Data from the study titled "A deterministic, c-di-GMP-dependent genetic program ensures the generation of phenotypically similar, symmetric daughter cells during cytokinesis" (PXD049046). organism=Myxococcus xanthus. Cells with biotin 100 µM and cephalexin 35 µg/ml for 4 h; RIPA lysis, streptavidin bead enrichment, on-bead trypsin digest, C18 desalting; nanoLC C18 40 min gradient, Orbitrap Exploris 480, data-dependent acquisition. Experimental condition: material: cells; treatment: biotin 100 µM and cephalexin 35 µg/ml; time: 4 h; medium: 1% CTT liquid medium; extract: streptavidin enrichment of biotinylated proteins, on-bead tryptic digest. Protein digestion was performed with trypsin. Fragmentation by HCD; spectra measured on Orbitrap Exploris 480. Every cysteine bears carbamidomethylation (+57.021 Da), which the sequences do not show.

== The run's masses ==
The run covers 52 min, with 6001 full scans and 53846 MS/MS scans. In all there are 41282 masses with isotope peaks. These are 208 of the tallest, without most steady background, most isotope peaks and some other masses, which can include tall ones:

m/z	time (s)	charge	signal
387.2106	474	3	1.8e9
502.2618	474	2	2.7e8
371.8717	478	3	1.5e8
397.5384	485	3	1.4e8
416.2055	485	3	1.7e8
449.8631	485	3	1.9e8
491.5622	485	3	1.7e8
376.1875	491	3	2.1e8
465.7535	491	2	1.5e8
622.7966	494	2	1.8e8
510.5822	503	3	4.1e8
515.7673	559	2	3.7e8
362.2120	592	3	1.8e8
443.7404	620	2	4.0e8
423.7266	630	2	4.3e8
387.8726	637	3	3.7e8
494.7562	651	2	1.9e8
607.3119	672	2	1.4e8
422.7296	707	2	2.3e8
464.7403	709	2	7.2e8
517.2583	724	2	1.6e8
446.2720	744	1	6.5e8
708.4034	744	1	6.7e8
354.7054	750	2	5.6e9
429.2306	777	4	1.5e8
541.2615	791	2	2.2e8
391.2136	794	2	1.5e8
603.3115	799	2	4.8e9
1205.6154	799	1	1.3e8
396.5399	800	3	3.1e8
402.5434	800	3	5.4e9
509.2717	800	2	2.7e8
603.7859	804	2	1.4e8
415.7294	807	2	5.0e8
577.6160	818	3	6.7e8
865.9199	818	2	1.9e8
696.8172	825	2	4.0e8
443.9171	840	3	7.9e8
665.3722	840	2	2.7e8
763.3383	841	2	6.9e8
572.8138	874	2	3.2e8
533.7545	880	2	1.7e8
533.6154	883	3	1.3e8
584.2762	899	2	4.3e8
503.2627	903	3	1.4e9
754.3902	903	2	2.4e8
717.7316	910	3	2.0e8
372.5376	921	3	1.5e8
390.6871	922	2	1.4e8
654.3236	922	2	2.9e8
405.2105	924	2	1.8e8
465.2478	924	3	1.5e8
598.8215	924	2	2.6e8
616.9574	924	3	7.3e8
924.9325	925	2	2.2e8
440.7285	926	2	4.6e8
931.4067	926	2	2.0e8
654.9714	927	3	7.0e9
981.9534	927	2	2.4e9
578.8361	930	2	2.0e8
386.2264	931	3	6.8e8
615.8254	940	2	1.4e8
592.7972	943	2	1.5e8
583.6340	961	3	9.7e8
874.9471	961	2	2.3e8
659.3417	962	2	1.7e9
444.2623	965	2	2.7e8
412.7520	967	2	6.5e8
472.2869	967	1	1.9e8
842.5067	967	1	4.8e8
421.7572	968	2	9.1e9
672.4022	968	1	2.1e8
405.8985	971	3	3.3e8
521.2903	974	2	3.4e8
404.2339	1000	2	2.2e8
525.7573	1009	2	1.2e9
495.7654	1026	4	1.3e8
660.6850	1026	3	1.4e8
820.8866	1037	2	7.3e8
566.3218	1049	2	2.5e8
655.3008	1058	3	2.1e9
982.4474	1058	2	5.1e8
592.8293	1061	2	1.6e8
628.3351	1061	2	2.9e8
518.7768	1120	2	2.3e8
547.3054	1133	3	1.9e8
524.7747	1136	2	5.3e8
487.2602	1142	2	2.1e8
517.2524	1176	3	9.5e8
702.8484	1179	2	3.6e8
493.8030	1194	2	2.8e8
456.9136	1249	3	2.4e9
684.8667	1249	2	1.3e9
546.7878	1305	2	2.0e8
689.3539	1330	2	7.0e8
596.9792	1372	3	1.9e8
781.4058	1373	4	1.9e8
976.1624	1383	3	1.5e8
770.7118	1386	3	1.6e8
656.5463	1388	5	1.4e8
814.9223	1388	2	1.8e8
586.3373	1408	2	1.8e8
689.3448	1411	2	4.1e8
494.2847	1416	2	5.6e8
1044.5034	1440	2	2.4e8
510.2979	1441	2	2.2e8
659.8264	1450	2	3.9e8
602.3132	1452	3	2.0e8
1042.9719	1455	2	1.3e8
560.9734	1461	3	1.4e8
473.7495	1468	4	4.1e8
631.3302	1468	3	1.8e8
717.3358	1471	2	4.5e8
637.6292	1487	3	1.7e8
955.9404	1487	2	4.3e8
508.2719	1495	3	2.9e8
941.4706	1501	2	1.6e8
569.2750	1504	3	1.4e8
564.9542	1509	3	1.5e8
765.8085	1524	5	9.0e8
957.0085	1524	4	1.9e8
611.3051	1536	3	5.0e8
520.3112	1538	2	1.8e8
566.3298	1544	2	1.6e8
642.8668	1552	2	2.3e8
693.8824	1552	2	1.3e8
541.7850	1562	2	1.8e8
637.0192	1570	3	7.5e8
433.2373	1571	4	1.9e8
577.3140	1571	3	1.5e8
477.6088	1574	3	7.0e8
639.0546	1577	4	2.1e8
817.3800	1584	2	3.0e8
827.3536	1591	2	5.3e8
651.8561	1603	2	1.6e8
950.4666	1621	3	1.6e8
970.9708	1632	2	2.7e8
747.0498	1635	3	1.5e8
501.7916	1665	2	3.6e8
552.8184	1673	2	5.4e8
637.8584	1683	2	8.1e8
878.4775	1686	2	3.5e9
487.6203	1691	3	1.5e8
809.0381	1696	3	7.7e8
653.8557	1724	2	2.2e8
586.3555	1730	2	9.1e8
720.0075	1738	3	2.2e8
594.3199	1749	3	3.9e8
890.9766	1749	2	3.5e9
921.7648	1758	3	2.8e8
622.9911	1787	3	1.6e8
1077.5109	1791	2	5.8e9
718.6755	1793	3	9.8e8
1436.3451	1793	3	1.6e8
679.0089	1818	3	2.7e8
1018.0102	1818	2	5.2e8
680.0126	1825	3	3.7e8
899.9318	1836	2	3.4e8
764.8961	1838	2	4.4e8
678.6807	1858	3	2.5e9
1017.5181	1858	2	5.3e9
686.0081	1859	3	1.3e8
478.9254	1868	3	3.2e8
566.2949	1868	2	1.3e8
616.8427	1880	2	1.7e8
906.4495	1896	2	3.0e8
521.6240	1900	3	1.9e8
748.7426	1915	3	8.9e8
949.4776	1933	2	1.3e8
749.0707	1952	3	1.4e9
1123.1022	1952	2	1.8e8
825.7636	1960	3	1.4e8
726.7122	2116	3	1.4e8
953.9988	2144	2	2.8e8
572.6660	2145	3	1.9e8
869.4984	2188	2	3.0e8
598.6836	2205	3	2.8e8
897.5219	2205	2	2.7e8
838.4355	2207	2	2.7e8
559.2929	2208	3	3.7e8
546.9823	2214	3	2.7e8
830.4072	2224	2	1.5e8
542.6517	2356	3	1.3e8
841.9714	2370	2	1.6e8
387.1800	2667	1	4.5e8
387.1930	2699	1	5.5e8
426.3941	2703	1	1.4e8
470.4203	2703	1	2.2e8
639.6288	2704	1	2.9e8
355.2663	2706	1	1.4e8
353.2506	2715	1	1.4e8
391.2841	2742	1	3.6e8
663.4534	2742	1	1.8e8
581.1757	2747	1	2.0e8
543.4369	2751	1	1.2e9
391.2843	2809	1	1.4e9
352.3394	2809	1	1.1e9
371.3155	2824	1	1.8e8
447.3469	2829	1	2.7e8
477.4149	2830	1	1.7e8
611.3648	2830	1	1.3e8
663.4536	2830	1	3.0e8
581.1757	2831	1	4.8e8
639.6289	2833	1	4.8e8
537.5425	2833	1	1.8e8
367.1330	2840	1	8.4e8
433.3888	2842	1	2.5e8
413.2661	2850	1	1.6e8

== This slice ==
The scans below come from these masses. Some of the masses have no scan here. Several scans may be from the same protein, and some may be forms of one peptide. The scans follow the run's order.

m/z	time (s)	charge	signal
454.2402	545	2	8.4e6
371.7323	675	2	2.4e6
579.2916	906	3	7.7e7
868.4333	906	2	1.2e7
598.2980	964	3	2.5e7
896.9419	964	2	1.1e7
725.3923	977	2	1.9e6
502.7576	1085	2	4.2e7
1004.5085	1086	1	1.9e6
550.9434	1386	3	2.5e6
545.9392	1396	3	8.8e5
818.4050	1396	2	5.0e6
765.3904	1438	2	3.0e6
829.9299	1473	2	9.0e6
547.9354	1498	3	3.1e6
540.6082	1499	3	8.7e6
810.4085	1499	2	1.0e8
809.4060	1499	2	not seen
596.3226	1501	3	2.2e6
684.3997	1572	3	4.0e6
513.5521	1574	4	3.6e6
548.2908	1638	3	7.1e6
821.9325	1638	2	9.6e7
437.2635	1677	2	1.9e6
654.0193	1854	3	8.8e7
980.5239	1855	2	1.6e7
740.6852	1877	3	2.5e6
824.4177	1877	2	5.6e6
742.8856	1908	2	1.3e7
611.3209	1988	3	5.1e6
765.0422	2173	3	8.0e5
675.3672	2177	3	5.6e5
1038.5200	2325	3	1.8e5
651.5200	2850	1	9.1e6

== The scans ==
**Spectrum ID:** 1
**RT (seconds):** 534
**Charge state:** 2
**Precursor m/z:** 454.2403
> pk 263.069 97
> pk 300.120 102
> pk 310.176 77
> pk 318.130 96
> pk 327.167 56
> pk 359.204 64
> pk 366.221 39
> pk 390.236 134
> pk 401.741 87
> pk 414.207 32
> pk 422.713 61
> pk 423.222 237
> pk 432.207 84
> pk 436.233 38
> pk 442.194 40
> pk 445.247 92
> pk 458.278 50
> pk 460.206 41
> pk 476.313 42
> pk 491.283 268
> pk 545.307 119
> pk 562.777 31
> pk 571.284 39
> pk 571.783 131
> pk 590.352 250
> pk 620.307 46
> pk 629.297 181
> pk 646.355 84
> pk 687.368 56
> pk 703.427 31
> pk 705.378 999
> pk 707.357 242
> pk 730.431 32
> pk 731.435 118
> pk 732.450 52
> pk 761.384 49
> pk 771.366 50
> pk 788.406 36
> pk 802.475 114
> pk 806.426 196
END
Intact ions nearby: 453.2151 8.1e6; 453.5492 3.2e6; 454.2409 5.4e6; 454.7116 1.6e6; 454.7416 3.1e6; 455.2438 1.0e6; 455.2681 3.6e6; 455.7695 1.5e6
Top candidate: TTDVTGSVK
Confidence: near certain, 99%
Other possibilities: none close
From: Elongation factor Tu 2 (tuf2, Q1D776) (or a close relative)
Annotated peaks:
y4	390.236
y5	491.283
y6	590.352
y7	705.378
y8	806.426
b3	318.130
y7-H2O	687.368
b3-H2O	300.120
Likely co-fragmented peptide: M(ox)DTSVSPR/2 at m/z 454.71, with b2 263.069, y3 359.204, y5 545.307, y6 646.355, y7 761.384

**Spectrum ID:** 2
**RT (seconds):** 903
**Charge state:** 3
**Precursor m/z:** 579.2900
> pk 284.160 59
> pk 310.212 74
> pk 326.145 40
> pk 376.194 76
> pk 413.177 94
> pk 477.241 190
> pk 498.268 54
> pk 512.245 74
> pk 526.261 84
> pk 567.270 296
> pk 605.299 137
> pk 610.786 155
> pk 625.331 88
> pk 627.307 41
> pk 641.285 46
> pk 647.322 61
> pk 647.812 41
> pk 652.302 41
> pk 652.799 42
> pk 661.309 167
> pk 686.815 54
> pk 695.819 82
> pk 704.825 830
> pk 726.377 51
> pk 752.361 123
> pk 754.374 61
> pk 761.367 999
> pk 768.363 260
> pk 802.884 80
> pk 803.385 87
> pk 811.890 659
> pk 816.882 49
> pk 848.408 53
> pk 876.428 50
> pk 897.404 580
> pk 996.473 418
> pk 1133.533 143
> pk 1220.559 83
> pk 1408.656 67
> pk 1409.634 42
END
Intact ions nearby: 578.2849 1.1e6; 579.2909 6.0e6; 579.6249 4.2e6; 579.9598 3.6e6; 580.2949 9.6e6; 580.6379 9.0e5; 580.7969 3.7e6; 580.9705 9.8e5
Top candidate: ITISTSHVEYQTSNR
Confidence: near certain, 99%
Other possibilities: none close
From: Elongation factor Tu 2 (tuf2, Q1D776) (or a close relative)
Annotated peaks:
y3	376.194
y4	477.241
y5	605.299
y6	768.363
y7	897.404
y8	996.473
y9	1133.533
y9++	567.270
y10	1220.559
y10++	610.786
y11++	661.309
y12	1408.656
y12++	704.825
y13++	761.367
y14++	811.890
y11-H2O++	652.302
y11-NH3++	652.799
y12-H2O++	695.819
y13-H2O++	752.361
y14-H2O++	802.884
y14-NH3++	803.385
b3-H2O	310.212
TSH internal	326.145
STSH internal	413.177

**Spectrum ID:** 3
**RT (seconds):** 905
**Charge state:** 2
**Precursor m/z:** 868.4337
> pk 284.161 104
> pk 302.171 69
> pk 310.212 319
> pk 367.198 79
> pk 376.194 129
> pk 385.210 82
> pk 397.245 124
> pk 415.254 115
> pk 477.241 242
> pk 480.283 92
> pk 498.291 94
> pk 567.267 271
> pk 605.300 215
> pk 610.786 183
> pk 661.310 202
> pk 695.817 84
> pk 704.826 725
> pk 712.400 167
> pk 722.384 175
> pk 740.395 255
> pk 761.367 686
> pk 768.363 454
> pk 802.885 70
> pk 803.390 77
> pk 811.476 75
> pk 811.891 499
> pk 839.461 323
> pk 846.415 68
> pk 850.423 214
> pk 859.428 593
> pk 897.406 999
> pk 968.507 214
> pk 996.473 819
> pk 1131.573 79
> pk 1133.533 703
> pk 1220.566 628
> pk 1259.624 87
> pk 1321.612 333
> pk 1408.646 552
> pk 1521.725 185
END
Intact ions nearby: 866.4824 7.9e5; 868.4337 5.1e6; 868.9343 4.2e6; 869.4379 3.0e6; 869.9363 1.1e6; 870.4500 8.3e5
The same neutral mass as scan 2, in a different charge state and at about the same time. Recurring here: scan 2's y9++, y10, y10++, y11++, y12, y12++, y13++ and y14++.
Top candidate: ITISTSHVEYQTSNR
Confidence: near certain, 99%
Other possibilities: none close
From: Elongation factor Tu 2 (tuf2, Q1D776) (or a close relative)
Annotated peaks:
y3	376.194
y4	477.241
y5	605.300
y6	768.363
y7	897.406
y8	996.473
y9	1133.533
y9++	567.267
y10	1220.566
y10++	610.786
y11	1321.612
y11++	661.310
y12	1408.646
y12++	704.826
y13	1521.725
y13++	761.367
y14++	811.891
b4	415.254
b7	740.395
b8	839.461
b9	968.507
b10	1131.573
b11	1259.624
y12-H2O++	695.817
y14-H2O++	802.885
b3-H2O	310.212
b4-H2O	397.245
b5-H2O	498.291
b7-H2O	722.384
a7	712.400
precursor-H2O++	859.428
TIS-H2O internal	284.161
TIS internal	302.171
y14-H2O++ isotope	803.390

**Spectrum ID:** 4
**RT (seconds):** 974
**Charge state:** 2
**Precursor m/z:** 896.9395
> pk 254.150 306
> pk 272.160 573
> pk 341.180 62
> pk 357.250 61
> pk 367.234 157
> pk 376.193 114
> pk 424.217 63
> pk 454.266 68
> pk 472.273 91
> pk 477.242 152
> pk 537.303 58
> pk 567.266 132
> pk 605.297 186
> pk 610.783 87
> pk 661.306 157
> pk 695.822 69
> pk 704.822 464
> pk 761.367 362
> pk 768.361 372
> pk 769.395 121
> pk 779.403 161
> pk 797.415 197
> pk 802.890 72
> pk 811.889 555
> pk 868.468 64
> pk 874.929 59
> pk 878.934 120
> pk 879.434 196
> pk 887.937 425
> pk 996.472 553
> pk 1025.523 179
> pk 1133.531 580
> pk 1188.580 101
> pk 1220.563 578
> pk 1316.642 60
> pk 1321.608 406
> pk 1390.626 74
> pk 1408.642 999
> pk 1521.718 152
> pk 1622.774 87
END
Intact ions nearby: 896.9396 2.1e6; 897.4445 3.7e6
Relative to scan 3, the neutral mass is about 57.01 Da heavier. Shared peaks include scan 3's y10++, y11, y11++, y12, y12++, y13, y13++ and y14++. Moved by the same mass: scan 3's b4 to 472.273 (b5 here), b7 to 797.415 (b8 here), b9 to 1025.523 (b10 here), b10 to 1188.580 (b11 here), b11 to 1316.642 (b12 here).
Top candidate: GITISTSHVEYQTSNR
Confidence: very likely, 90%
Other possibilities: none close
From: Elongation factor Tu 2 (tuf2, Q1D776) (or a close relative)
Annotated peaks:
y3	376.193
y4	477.242
y5	605.297
y6	768.361
y8	996.472
y9	1133.531
y9++	567.266
y10	1220.563
y10++	610.783
y11	1321.608
y11++	661.306
y12	1408.642
y12++	704.822
y13	1521.718
y13++	761.367
y14	1622.774
y14++	811.889
b3	272.160
b5	472.273
b8	797.415
b10	1025.523
b11	1188.580
b12	1316.642
y12-H2O	1390.626
y12-H2O++	695.822
y14-H2O++	802.890
b3-H2O	254.150
b4-H2O	367.234
b5-H2O	454.266
b8-H2O	779.403
precursor-H2O++	887.937

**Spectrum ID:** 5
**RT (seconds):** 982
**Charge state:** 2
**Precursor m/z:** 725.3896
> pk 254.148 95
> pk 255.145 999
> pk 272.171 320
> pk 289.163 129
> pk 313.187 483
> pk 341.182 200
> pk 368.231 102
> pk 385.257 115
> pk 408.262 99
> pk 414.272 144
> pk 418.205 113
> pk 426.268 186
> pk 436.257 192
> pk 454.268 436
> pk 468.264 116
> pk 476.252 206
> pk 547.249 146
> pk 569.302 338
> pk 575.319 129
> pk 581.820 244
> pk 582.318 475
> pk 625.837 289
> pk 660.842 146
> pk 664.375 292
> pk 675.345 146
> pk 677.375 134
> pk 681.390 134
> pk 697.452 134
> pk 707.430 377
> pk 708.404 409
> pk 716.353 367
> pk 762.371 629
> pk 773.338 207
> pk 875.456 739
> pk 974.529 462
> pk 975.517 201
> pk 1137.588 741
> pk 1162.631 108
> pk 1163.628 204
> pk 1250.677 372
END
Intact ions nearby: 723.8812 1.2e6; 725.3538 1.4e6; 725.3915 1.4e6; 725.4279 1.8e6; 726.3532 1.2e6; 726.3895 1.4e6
Top candidate: AQIYVLSKEEGGR
Confidence: near certain, 99%
Other possibilities: none close
From: Elongation factor Tu 2 (tuf2, Q1D776) (or a close relative)
Annotated peaks:
y3	289.163
y4	418.205
y5	547.249
y6	675.345
y7	762.371
y8	875.456
y9	974.529
y10	1137.588
y10++	569.302
y11	1250.677
y11++	625.837
b3	313.187
b4	476.252
b5	575.319

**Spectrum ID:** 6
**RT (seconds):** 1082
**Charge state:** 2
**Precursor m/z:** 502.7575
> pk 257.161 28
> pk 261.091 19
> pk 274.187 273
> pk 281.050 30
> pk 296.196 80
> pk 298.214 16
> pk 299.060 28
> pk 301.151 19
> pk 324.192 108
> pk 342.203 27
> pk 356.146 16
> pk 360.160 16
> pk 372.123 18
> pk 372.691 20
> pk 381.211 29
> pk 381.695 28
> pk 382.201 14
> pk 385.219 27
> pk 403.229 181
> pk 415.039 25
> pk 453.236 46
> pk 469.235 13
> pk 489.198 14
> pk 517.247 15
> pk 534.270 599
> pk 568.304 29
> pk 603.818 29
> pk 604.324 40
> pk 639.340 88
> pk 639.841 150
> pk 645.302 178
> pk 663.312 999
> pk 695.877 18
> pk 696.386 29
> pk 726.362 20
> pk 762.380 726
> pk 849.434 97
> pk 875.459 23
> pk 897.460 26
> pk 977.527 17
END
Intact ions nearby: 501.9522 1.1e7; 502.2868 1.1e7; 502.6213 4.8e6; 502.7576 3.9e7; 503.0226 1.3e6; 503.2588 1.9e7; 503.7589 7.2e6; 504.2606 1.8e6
Top candidate: ELVEMEVR
Confidence: near certain, 99%
Other possibilities: none close
From: Elongation factor Tu 2 (tuf2, Q1D776) (or a close relative)
Annotated peaks:
y2	274.187
y3	403.229
y4	534.270
y5	663.312
y6	762.380
y6++	381.695
y7	875.459
b3	342.203
y2-NH3	257.161
y3-H2O	385.219
y4-NH3	517.247
y5-H2O	645.302
y6-H2O++	372.691
b3-H2O	324.192
b4-H2O	453.236
EM internal	261.091
VEM internal	360.160
VEME internal	489.198
Likely co-fragmented peptide: LLAAGTKPEELYAK/3 at m/z 501.95, with b3 298.214, y3 381.211, y7 849.434, y8 977.527

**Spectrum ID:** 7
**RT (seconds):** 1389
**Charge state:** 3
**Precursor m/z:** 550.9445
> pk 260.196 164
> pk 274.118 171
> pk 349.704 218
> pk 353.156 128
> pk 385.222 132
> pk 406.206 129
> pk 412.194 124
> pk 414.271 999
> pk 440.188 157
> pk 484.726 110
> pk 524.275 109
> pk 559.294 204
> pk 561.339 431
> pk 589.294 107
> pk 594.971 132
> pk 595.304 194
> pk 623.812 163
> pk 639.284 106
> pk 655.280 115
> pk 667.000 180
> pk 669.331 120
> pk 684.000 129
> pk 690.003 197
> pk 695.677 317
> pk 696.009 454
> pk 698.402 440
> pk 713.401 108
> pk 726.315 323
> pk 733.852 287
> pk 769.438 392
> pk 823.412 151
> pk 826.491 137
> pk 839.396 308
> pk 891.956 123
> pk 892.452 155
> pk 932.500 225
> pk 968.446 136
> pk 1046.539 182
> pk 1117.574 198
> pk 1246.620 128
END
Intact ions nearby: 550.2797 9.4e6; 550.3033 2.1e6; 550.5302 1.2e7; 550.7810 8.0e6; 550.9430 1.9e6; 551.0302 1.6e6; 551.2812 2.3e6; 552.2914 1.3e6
Top candidate: ALEGDTSDIGEPAILK plus a sodium ion in place of a proton (+21.982 Da), site not determined
Confidence: toss-up, 40%
Other possibilities: none close
From: Elongation factor Tu 2 (tuf2, Q1D776) (or a close relative), if the peptide is right
Annotated peaks:
y2	260.196
y13++	669.331
y14++	733.852
y10-H2O	1046.539
y10-NH3++	524.275

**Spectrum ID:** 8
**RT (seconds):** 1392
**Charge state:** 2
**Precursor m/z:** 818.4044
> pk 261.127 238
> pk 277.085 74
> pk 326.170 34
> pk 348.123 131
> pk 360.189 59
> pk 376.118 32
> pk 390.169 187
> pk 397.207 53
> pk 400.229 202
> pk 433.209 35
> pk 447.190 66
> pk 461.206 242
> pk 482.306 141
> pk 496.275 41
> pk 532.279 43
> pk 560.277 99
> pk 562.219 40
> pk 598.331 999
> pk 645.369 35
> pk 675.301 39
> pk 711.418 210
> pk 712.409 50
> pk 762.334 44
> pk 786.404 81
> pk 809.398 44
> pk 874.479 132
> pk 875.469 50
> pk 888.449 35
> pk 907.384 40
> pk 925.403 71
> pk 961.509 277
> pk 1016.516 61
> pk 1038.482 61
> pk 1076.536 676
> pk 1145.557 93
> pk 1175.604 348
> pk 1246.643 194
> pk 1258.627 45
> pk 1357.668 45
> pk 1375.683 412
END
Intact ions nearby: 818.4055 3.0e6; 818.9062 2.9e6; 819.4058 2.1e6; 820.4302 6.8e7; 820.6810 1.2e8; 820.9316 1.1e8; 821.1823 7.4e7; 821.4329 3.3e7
Top candidate: LM(ox)EAVDSYIPTPQR
Confidence: near certain, 99%
Other possibilities: none close
From: Elongation factor Tu 2 (tuf2, Q1D776) (or a close relative)
Annotated peaks:
y3	400.229
y5	598.331
y6	711.418
y7	874.479
y8	961.509
y9	1076.536
y10	1175.604
y11	1246.643
y12	1375.683
b2	261.127
b3	390.169
b4	461.206
b5	560.277
b6	675.301
b7	762.334
b8	925.403
b9	1038.482
y12-H2O	1357.668
b3-CH4SO	326.170
b4-CH4SO	397.207
b5-CH4SO	496.275
b8-H2O	907.384
a4	433.209
a5	532.279
precursor-CH4SO++	786.404
precursor-H2O++	809.398
M(ox)E internal	277.085
M(ox)EA internal	348.123
M(ox)EAV internal	447.190

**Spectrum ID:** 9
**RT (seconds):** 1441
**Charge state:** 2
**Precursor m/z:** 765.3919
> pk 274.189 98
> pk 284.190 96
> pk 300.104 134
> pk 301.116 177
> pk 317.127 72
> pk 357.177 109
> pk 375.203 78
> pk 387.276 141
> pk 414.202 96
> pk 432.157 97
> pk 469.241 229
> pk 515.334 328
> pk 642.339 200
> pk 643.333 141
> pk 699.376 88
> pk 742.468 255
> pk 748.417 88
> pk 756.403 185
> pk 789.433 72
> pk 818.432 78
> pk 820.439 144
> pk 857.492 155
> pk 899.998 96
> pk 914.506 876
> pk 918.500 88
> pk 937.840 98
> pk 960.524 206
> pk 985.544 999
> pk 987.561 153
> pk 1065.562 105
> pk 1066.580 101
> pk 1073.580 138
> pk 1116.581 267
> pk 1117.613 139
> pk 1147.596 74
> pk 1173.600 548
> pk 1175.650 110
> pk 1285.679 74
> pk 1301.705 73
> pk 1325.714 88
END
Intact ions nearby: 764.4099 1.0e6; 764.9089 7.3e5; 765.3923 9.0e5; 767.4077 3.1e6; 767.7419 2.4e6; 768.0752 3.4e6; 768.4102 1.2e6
Top candidate: LDQGMAGDNIGALVR
Confidence: near certain, 99%
Other possibilities: none close
From: Elongation factor Tu 2 (tuf2, Q1D776) (or a close relative)
Annotated peaks:
y2	274.189
y3	387.276
y5	515.334
y7	742.468
y8	857.492
y9	914.506
y10	985.544
y11	1116.581
y12	1173.600
b3	357.177
b4	414.202
y13-H2O++	642.339
precursor-H2O++	756.403
DQG internal	301.116
DQGM internal	432.157

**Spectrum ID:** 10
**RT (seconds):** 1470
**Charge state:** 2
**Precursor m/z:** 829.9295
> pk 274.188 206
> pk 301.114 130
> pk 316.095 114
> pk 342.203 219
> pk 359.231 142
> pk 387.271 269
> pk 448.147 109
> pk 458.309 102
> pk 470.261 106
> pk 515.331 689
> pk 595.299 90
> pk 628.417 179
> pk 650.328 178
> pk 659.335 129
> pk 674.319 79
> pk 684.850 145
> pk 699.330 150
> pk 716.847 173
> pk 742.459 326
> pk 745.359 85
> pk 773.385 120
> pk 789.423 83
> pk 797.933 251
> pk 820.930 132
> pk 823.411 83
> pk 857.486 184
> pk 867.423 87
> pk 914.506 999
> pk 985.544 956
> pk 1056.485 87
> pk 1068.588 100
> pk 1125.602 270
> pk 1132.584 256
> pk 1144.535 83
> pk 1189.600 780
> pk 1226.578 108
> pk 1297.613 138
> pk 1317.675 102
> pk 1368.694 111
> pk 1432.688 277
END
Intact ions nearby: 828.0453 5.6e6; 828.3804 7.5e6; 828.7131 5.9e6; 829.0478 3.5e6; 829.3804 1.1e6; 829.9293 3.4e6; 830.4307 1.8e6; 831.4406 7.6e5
Relative to scan 9, the neutral mass is about 129.08 Da heavier. The peaks in common include that scan's y2, y3, y5, y7, y8, y9 and y10.
Top candidate: LLDQGM(ox)AGDNIGALVR
Confidence: near certain, 99%
Other possibilities: none close
From: Elongation factor Tu 2 (tuf2, Q1D776) (or a close relative)
Annotated peaks:
y2	274.188
y3	387.271
y4	458.309
y5	515.331
y6	628.417
y7	742.459
y8	857.486
y9	914.506
y10	985.544
y11	1132.584
y12	1189.600
y12++	595.299
y13++	659.335
y14	1432.688
y14++	716.847
y15++	773.385
b3	342.203
b4	470.261
b6	674.319
b7	745.359
b11	1144.535
y11-CH4SO	1068.588
y12-CH4SO	1125.602
y13-H2O++	650.328
y14-CH4SO	1368.694
y14-CH4SO++	684.850
precursor-CH4SO++	797.933
precursor-H2O++	820.930
DQG internal	301.114

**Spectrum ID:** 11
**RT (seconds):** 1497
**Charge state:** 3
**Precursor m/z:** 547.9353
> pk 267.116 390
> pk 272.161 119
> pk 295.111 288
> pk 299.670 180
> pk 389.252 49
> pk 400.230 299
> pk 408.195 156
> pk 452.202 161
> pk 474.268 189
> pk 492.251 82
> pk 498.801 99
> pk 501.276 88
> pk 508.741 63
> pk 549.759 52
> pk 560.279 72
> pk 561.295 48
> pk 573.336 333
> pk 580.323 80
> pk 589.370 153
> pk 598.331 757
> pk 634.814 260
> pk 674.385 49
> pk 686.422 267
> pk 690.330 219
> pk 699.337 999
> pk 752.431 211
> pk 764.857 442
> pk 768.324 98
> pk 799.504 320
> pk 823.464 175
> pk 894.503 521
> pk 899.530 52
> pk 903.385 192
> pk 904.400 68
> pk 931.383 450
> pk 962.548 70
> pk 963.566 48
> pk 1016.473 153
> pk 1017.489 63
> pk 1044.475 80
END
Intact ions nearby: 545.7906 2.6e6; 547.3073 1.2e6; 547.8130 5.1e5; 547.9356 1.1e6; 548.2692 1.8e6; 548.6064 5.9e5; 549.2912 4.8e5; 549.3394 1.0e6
Against scan 8, the neutral mass is about 5.99 Da heavier. Shared peaks include scan 8's y3 and y5. Moved by the same mass: scan 8's b7 to 768.324, b8 to 931.383, b9 to 1044.475.
Top candidate: LMEAVDSYIPTPQR with a sodium ion in place of a proton (+21.982 Da) (unlocalised)
Confidence: very likely, 90%
Other possibilities: none close
From: Elongation factor Tu 2 (tuf2, Q1D776) (or a close relative)
Annotated peaks:
y3	400.230
y4	501.276
y5	598.331
y5++	299.670
y9++	549.759
y11++	634.814
y12++	699.337
y13++	764.857
b7	768.324
b8	931.383
b9	1044.475
y5-H2O	580.323
y12-H2O++	690.330
a8	903.385
a9	1016.473

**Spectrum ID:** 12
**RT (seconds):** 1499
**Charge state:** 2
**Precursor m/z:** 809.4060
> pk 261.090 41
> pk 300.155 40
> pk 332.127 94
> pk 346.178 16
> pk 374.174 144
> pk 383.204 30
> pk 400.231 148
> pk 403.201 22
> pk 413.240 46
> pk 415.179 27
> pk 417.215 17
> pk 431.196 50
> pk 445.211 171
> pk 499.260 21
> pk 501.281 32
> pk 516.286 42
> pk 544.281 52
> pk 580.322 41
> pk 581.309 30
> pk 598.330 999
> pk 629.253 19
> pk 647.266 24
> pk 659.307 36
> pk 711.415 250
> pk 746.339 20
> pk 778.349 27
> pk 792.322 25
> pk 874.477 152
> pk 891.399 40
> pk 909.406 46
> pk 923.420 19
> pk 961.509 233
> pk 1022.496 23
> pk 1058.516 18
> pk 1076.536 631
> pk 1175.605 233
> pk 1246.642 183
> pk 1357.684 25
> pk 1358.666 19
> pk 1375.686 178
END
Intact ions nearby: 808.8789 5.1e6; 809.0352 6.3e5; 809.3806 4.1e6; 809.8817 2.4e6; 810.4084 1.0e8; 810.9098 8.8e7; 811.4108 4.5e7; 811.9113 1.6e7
Top candidate: no reliable match

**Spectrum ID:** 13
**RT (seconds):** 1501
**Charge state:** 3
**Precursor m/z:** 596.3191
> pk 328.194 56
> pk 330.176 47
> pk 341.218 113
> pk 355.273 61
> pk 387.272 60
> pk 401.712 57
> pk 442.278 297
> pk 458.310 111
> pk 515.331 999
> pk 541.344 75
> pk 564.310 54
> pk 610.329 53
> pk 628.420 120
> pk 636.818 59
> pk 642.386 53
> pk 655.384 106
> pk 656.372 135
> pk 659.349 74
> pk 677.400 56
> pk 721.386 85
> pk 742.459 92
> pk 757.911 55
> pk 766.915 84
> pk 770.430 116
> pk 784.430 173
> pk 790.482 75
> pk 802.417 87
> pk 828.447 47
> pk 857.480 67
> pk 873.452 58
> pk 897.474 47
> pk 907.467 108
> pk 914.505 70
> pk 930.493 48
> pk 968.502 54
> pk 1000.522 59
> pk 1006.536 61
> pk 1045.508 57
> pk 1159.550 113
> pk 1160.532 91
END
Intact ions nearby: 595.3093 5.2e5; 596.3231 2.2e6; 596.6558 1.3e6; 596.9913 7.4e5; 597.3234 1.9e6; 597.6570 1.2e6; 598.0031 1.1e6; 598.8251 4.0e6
Against scan 10, this peptide measures about 128.09 Da heavier. The peaks in common include that scan's y3, y4, y5, y6, y7, y8 and y9. Moved by the same mass: that scan's b6 to 802.417 (b7 here), b7 to 873.452 (b8 here).
Top candidate: KLLDQGM(ox)AGDNIGALVR
Confidence: near certain, 99%
Other possibilities: none close
From: Elongation factor Tu 2 (tuf2, Q1D776) (or a close relative)
Annotated peaks:
y3	387.272
y4	458.310
y5	515.331
y6	628.420
y7	742.459
y8	857.480
y9	914.505
b3	355.273
b6	655.384
b6++	328.194
b7	802.417
b7++	401.712
b8	873.452
b10	1045.508
b11	1159.550
b12++	636.818
y9-NH3	897.474
GALV internal	341.218

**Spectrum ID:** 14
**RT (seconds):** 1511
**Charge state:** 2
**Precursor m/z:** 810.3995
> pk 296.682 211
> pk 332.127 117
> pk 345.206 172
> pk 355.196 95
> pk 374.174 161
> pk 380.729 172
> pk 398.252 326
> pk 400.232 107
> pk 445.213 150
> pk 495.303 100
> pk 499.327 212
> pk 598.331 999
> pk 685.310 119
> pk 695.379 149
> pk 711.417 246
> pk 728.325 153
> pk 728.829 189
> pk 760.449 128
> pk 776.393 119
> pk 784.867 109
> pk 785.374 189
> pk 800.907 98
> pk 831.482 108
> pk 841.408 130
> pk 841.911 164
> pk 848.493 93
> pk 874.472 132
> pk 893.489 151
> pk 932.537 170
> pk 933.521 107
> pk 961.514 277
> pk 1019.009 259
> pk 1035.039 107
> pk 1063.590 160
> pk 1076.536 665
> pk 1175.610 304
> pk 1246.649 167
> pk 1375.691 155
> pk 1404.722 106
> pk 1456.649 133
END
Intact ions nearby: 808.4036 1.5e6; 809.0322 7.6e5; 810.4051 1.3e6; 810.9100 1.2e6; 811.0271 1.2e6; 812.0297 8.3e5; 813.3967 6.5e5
Relative to scan 8, the neutral mass is about 16.01 Da lighter. The peaks in common include that scan's y3, y5, y6, y8, y9, y10, y11 and y12.
Top candidate: LMEAVDSYIPTPQR
Confidence: very likely, 90%
Other possibilities: none close
From: Elongation factor Tu 2 (tuf2, Q1D776) (or a close relative)
Annotated peaks:
y3	400.232
y5	598.331
y6	711.417
y8	961.514
y9	1076.536
y10	1175.610
y11	1246.649
y12	1375.691
b3	374.174
b4	445.213
b7-H2O	728.325
MEA internal	332.127

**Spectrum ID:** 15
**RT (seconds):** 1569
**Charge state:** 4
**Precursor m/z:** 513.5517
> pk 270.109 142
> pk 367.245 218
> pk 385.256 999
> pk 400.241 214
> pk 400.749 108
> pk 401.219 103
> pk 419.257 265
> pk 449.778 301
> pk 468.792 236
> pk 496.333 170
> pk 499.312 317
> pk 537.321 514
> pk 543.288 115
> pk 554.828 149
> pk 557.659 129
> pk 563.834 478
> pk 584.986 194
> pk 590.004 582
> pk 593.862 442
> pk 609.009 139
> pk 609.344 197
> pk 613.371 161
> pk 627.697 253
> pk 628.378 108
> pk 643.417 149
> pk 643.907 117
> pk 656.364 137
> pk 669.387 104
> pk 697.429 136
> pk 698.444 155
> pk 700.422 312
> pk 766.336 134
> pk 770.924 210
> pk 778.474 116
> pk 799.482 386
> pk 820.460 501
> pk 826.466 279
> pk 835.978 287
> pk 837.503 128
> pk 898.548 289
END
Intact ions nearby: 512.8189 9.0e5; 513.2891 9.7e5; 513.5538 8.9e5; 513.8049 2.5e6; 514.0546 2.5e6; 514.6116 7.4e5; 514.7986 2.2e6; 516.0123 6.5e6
Top candidate: GIIKVGEEVEVVGLRPTQK
Confidence: near certain, 99%
Other possibilities: none close
From: Elongation factor Tu 2 (tuf2, Q1D776) (or a close relative)
Annotated peaks:
y7	799.482
y7++	400.241
y8	898.548
y8++	449.778
y9++	499.312
y10++	563.834
y11++	613.371
y14++	770.924
y15++	820.460
y16+++	590.004
y17+++	627.697
b7	697.429
b8	826.466
y10-H2O++	554.828
y12-NH3++	669.387
LRP internal	367.245

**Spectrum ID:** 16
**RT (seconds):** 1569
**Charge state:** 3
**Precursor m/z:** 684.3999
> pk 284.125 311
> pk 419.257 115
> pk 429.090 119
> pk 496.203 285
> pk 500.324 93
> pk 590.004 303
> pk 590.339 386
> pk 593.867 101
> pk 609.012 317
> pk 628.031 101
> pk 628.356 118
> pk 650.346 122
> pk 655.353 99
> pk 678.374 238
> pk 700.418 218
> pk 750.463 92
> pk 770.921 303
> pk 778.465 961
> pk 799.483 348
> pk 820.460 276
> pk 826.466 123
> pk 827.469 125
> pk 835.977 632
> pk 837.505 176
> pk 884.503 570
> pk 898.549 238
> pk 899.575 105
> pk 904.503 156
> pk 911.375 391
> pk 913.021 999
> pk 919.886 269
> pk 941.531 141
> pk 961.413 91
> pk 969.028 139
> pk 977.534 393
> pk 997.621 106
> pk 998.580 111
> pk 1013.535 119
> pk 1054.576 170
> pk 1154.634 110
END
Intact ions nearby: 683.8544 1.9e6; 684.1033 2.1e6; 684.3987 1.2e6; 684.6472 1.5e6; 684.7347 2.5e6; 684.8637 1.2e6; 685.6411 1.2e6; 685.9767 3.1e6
The same neutral mass as scan 15, in a different charge state and at about the same time. The peaks in common include that scan's b8, y7, y8, y14++, y15++ and y16+++.
Top candidate: GIIKVGEEVEVVGLRPTQK
Confidence: very likely, 90%
Other possibilities: none close
From: Elongation factor Tu 2 (tuf2, Q1D776) (or a close relative)
Annotated peaks:
y7	799.483
y8	898.549
y9	997.621
y14++	770.921
y15++	820.460
y16++	884.503
y16+++	590.004
b8	826.466
b10	1054.576
y16+++ isotope	590.339
b8 isotope	827.469

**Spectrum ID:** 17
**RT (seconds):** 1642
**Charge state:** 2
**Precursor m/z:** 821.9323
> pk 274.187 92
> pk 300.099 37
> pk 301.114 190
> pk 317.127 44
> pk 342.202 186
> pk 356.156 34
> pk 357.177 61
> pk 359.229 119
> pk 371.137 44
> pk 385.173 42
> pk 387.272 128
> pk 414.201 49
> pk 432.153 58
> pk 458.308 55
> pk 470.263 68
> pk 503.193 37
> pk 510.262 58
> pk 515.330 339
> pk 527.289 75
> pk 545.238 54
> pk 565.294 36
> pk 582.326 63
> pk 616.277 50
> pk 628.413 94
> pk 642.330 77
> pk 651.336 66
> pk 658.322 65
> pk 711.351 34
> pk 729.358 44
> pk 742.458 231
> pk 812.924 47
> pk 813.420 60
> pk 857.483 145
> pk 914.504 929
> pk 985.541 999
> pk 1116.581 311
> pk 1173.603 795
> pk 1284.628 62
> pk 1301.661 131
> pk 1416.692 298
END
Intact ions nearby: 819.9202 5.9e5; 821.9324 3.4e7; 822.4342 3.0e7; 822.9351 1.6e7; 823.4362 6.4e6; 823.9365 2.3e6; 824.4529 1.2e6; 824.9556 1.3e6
Against scan 10, the neutral mass is about 15.99 Da lighter. The peaks in common include that scan's y3, y4, y5, y6, y7, y8, y9 and y10. Moved by the same mass, divided by the ion's charge: that scan's b6 to 658.322, b7 to 729.358, y11 to 1116.581, y12 to 1173.603, y13++ to 651.336.
Top candidate: LLDQGMAGDNIGALVR
Confidence: near certain, 99%
Other possibilities: none close
From: Elongation factor Tu 2 (tuf2, Q1D776) (or a close relative)
Annotated peaks:
y2	274.187
y3	387.272
y4	458.308
y5	515.330
y6	628.413
y7	742.458
y8	857.483
y9	914.504
y10	985.541
y11	1116.581
y12	1173.603
y13	1301.661
y13++	651.336
y14	1416.692
b3	342.202
b4	470.263
b6	658.322
b7	729.358
y13-NH3	1284.628
y13-H2O++	642.330
b7-H2O	711.351
precursor-H2O++	812.924
precursor-NH3++	813.420
DQG internal	301.114
QGM internal	317.127
LDQ internal	357.177
LDQG internal	414.201
DQGM internal	432.153

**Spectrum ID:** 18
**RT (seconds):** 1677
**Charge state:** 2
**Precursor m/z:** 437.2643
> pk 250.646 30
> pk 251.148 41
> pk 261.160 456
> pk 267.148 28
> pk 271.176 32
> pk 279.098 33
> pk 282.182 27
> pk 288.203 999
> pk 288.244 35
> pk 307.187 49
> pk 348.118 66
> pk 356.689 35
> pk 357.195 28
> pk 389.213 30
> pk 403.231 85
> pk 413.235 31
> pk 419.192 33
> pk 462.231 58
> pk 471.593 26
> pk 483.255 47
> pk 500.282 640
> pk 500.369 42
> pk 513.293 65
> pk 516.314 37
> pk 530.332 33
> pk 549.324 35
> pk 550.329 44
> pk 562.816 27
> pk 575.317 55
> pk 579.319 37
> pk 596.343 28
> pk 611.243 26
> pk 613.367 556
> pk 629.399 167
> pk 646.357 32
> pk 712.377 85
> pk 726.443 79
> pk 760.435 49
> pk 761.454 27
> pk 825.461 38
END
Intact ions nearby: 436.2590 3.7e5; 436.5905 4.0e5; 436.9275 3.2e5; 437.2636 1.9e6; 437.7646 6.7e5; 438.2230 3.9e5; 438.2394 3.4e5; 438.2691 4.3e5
Top candidate: FIIPDIR
Confidence: near certain, 99%
Other possibilities: none close
From: Alpha/beta hydrolase (BHS09_16050, A0AAE6G0F5)
Annotated peaks:
y2	288.203
y3	403.231
y4	500.282
y4++	250.646
y5	613.367
y5++	307.187
y6	726.443
b2	261.160
y2-NH3	271.176
y4-NH3	483.255
y5-NH3	596.343

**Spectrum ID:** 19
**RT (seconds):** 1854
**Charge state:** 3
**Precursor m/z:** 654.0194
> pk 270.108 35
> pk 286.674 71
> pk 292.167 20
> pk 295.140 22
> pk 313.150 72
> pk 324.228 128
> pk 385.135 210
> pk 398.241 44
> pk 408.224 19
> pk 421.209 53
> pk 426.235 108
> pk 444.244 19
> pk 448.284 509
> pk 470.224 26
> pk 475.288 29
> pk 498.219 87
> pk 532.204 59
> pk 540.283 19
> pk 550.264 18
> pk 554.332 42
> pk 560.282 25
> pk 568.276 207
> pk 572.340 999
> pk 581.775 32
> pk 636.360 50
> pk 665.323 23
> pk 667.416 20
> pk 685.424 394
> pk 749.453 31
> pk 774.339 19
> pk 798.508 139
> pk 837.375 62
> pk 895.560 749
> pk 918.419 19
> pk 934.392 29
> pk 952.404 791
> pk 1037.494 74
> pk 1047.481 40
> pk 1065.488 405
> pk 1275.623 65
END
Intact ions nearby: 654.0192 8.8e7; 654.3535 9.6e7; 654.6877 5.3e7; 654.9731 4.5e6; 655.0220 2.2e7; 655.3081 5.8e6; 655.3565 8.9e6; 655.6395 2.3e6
Top candidate: KYEFPGDDIPIIPGSALK
Confidence: near certain, 99%
Other possibilities: none close
From: Elongation factor Tu 2 (tuf2, Q1D776) (or a close relative)
Annotated peaks:
y5	475.288
y6	572.340
y6++	286.674
y7	685.424
y8	798.508
y9	895.560
y9++	448.284
b2	292.167
b3	421.209
b4	568.276
b5	665.323
b7	837.375
b8	952.404
b9	1065.488
b10++	581.775
b11	1275.623
y6-H2O	554.332
y7-H2O	667.416
b4-H2O	550.264
b8-H2O	934.392
b9-H2O	1047.481
a4	540.283
a9	1037.494
PGD internal	270.108
PGSA internal	313.150
IPI internal	324.228
PGDD internal	385.135
PGSAL internal	426.235
PGDDI internal	498.219

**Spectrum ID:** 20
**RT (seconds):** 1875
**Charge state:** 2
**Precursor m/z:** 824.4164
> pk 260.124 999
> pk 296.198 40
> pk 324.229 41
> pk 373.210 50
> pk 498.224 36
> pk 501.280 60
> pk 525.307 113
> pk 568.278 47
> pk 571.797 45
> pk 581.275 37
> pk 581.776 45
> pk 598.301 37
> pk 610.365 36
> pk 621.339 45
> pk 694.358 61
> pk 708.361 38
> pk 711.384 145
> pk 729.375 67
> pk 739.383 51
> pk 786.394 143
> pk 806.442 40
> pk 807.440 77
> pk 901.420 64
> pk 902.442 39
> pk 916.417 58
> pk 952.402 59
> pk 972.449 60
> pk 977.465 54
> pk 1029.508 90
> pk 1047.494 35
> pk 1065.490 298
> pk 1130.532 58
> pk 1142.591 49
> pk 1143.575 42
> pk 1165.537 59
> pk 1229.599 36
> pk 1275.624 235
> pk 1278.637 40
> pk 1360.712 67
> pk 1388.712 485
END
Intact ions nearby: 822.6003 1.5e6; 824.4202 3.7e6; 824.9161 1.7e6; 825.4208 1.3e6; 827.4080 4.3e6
Compared with scan 19, the neutral mass is about 312.22 Da lighter. Recurring here: scan 19's b4, b8, b9, b10++ and b11. Moved by the same mass: scan 19's y6 to 260.124 (y3 here), y7 to 373.210 (y4 here).
Top candidate: KYEFPGDDIPIIPGS
Confidence: very likely, 90%
Other possibilities: none close
From: Elongation factor Tu 2 (tuf2, Q1D776) (or a close relative)
Annotated peaks:
y3	260.124
y4	373.210
b4	568.278
b8	952.402
b9	1065.490
b10++	581.776
b11	1275.624
b12	1388.712
a12	1360.712
IPI internal	324.229

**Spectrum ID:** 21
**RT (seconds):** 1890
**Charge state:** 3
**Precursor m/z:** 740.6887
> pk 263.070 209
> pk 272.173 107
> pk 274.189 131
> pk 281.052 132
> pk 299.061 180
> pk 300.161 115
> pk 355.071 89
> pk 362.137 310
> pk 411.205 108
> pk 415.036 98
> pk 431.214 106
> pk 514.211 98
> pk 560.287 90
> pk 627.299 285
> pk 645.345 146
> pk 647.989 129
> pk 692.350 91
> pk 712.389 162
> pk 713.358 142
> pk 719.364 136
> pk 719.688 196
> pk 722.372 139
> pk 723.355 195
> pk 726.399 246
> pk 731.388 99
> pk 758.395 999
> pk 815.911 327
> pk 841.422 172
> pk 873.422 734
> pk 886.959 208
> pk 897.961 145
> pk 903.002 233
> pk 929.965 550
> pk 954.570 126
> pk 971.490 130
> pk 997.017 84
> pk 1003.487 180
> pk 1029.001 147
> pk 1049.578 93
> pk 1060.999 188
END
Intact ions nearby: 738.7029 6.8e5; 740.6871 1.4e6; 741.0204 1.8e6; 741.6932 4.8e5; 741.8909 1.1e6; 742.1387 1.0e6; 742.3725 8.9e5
Top candidate: VDM(ox)LDDPELRELVEM(ox)EVR
Confidence: very likely, 90%
Other possibilities: none close
From: Elongation factor Tu 2 (tuf2, Q1D776) (or a close relative)
Annotated peaks:
y2	274.189
y10++	645.345
y12++	758.395
y13++	815.911
y14++	873.422
y15++	929.965
y16++	1003.487
y17++	1060.999
b3	362.137
y12-CH4SO++	726.399
y14-CH4SO++	841.422
y15-CH4SO++	897.961
y16-CH4SO++	971.490
y17-CH4SO++	1029.001
DM(ox) internal	263.070

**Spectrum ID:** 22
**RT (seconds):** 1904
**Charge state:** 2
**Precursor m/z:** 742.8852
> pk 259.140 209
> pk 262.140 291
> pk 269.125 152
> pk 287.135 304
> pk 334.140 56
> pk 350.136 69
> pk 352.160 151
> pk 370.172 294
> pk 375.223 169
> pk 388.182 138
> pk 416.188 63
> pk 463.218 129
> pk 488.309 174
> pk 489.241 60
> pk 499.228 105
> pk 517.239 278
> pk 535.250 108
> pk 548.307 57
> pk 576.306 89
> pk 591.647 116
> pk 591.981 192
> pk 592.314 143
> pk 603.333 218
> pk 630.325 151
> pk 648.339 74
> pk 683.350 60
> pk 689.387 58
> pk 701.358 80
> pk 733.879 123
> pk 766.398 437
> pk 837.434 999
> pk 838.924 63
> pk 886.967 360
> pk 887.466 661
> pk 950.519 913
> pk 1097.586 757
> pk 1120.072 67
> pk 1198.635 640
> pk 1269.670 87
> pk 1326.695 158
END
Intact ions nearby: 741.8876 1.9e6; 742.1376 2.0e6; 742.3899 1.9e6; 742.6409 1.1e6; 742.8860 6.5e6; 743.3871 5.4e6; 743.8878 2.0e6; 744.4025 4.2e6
Top candidate: TGGATFLAYDLIDK
Confidence: near certain, 99%
Other possibilities: none close
From: Elongation factor Tu 2 (tuf2, Q1D776) (or a close relative)
Annotated peaks:
y2	262.140
y3	375.223
y4	488.309
y5	603.333
y6	766.398
y7	837.434
y8	950.519
y9	1097.586
y10	1198.635
y11	1269.670
y12	1326.695
b4	287.135
b5	388.182
b6	535.250
b7	648.339
y13-H2O++	683.350
b4-H2O	269.125
b5-H2O	370.172
b6-H2O	517.239
b7-H2O	630.325
b8-H2O	701.358
a4	259.140
precursor-H2O++	733.879
AYD internal	350.136
LAYD internal	463.218

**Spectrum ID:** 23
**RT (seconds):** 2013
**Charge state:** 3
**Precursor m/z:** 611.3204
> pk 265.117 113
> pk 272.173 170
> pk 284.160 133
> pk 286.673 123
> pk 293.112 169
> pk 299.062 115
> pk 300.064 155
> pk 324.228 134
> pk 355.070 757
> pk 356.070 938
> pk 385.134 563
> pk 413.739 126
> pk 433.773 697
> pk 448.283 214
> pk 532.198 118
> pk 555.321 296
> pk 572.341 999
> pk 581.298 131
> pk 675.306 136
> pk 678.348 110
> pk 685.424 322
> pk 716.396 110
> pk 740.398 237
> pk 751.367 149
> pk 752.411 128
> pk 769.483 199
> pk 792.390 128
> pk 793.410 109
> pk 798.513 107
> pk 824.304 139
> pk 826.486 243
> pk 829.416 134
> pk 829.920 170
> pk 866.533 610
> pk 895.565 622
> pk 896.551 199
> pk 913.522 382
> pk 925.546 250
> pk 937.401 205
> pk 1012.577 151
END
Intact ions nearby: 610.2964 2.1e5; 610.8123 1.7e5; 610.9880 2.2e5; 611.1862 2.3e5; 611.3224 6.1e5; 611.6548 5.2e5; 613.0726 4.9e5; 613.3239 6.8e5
Relative to scan 19, this peptide measures about 128.10 Da lighter. The peaks in common include scan 19's y6, y6++, y7, y8, y9 and y9++. Moved by the same mass: that scan's b3 to 293.112 (b2 here), b8 to 824.304 (b7 here), b9 to 937.401 (b8 here).
Top candidate: YEFPGDDIPIIPGSALK
Confidence: very likely, 90%
Other possibilities: none close
From: Elongation factor Tu 2 (tuf2, Q1D776) (or a close relative)
Annotated peaks:
y6	572.341
y6++	286.673
y7	685.424
y8	798.513
y9	895.565
y9++	448.283
b2	293.112
b7	824.304
b8	937.401
y6-NH3	555.321
a2	265.117
IPI internal	324.228
PGDD internal	385.134

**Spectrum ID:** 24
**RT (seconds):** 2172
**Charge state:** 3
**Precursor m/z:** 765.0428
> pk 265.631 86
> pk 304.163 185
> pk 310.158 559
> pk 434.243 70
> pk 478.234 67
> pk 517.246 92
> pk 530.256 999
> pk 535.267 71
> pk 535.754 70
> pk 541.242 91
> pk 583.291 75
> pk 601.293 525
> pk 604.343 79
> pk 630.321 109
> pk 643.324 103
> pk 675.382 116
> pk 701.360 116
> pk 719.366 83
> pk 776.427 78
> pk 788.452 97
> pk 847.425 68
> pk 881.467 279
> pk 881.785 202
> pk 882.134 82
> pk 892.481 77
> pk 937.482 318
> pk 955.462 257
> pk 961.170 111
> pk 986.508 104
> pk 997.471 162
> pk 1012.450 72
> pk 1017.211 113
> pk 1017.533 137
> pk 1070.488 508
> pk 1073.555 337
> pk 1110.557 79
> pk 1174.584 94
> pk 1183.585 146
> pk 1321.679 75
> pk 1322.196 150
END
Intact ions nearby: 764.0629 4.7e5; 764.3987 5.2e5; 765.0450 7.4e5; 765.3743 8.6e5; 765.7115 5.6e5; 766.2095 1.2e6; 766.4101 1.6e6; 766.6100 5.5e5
Top candidate: TGGATFLAYDLIDK(bio)APEER
Confidence: toss-up, 40%
Other possibilities: none close
From: Elongation factor Tu 2 (tuf2, Q1D776) (or a close relative), if the peptide is right
Annotated peaks:
y2	304.163
y4	530.256
y4++	265.631
y5	601.293
y6	955.462
y6++	478.234
y7	1070.488
y7++	535.754
y8	1183.585
b8	719.366
b10	997.471
b11	1110.557
y5-H2O	583.291
b6-H2O	517.246
b7-H2O	630.321
b8-H2O	701.360
DK(bio)A internal	541.242

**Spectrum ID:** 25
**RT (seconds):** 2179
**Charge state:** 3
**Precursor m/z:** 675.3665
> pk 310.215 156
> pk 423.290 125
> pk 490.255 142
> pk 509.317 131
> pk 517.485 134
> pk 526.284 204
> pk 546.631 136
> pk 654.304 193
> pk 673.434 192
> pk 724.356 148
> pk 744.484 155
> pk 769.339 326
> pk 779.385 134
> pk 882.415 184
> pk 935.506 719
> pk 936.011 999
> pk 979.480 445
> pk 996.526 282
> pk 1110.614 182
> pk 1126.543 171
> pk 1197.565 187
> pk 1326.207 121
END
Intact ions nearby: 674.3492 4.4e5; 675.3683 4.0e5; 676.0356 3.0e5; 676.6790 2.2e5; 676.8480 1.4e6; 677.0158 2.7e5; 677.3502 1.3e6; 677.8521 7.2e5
Top candidate: GPPVLLLHAFPLN(deam)GSTFDK
Confidence: very likely, 90%
Other possibilities: none close
From: Alpha/beta hydrolase (BHS09_16050, A0AAE6G0F5)
Annotated peaks:
y6	654.304
y7	769.339
y8	882.415
y9	979.480
y10	1126.543
y11	1197.565
y13++	724.356
y17++	935.506
PVLLLH internal	673.434
y17++ isotope	936.011

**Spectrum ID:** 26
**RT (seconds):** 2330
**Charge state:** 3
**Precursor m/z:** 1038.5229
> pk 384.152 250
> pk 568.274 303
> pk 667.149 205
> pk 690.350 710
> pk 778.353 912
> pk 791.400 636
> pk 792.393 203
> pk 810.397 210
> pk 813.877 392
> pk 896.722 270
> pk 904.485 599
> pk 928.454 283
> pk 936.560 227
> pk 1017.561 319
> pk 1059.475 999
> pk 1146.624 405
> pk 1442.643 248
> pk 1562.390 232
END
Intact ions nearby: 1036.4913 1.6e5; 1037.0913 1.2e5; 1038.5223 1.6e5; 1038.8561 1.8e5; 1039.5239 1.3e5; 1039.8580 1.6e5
Top candidate: LPENVEM(ox)VMPGDNIAIEVELITPVAM(ox)EK
Confidence: likely, 80%
Other possibilities: LPENVEMVM(ox)PGDNIAIEVELITPVAM(ox)EK (long shot, 5%)
Positional isomers that this scan does not fully resolve.
From: Elongation factor Tu 2 (tuf2, Q1D776) (or a close relative)
Annotated peaks, taking the likeliest candidate:
y6	690.350
y7	791.400
y8	904.485
y9	1017.561
y10	1146.624
b8	928.454
b9	1059.475
b13	1442.643
PGDN internal	384.152
PGDNIA internal	568.274

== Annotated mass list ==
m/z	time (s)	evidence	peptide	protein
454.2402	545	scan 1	TTDVTGSVK	tuf2 (or a close relative)
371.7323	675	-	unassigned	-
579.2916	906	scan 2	ITISTSHVEYQTSNR	tuf2 (or a close relative)
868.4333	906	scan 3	ITISTSHVEYQTSNR	tuf2 (or a close relative)
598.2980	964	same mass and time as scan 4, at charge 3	GITISTSHVEYQTSNR	tuf2 (or a close relative)
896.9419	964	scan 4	GITISTSHVEYQTSNR	tuf2 (or a close relative)
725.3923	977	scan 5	AQIYVLSKEEGGR	tuf2 (or a close relative)
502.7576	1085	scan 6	ELVEMEVR	tuf2 (or a close relative)
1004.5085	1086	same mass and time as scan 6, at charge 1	ELVEMEVR	tuf2 (or a close relative)
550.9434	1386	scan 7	ALEGDTSDIGEPAILK with a sodium ion in place of a proton (+21.982 Da); the site is not settled (only a guess)	tuf2 (or a close relative), if the peptide is right
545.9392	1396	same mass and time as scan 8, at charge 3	LM(ox)EAVDSYIPTPQR	tuf2 (or a close relative)
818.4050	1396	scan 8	LM(ox)EAVDSYIPTPQR	tuf2 (or a close relative)
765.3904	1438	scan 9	LDQGMAGDNIGALVR	tuf2 (or a close relative)
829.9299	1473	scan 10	LLDQGM(ox)AGDNIGALVR	tuf2 (or a close relative)
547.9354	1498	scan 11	LMEAVDSYIPTPQR with a sodium ion in place of a proton (+21.982 Da); the site is not settled	tuf2 (or a close relative)
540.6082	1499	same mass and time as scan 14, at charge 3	LMEAVDSYIPTPQR	tuf2 (or a close relative)
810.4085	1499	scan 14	LMEAVDSYIPTPQR	tuf2 (or a close relative)
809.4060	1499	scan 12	unassigned	-
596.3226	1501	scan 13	KLLDQGM(ox)AGDNIGALVR	tuf2 (or a close relative)
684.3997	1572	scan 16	GIIKVGEEVEVVGLRPTQK	tuf2 (or a close relative)
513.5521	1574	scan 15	GIIKVGEEVEVVGLRPTQK	tuf2 (or a close relative)
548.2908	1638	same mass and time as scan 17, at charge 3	LLDQGMAGDNIGALVR	tuf2 (or a close relative)
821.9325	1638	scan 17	LLDQGMAGDNIGALVR	tuf2 (or a close relative)
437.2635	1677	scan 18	FIIPDIR	Alpha/beta hydrolase (A0AAE6G0F5)
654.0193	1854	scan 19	KYEFPGDDIPIIPGSALK	tuf2 (or a close relative)
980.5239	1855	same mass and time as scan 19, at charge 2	KYEFPGDDIPIIPGSALK	tuf2 (or a close relative)
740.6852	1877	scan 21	VDM(ox)LDDPELRELVEM(ox)EVR	tuf2 (or a close relative)
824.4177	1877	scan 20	KYEFPGDDIPIIPGS	tuf2 (or a close relative)
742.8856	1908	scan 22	TGGATFLAYDLIDK	tuf2 (or a close relative)
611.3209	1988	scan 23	YEFPGDDIPIIPGSALK	tuf2 (or a close relative)
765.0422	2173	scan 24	TGGATFLAYDLIDK(bio)APEER (only a guess)	tuf2 (or a close relative), if the peptide is right
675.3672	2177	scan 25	GPPVLLLHAFPLN(deam)GSTFDK	Alpha/beta hydrolase (A0AAE6G0F5)
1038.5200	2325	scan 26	LPENVEM(ox)VMPGDNIAIEVELITPVAM(ox)EK (site uncertain)	tuf2 (or a close relative)
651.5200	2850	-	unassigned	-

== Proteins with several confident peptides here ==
- Scans 1, 2, 3, 4, 5, 6, 8, 9, 10, 11, 13, 14, 15, 16, 17, 19, 20, 21, 22, 23 and 26: 16 peptides of Elongation factor Tu 2 (tuf2, Q1D776). These scans cover residues 39-52, 60-75, 138-155, 160-177, 194-207, 237-255, 266-282, 309-321 and 337-373 of its 396 residues. Each could also come from a close relative. Scans 7 and 24 may belong here too.
- Scans 18 and 25: 2 peptides of Alpha/beta hydrolase (BHS09_16050, A0AAE6G0F5). These scans cover residues 19-37 and 48-54 of its 265 residues.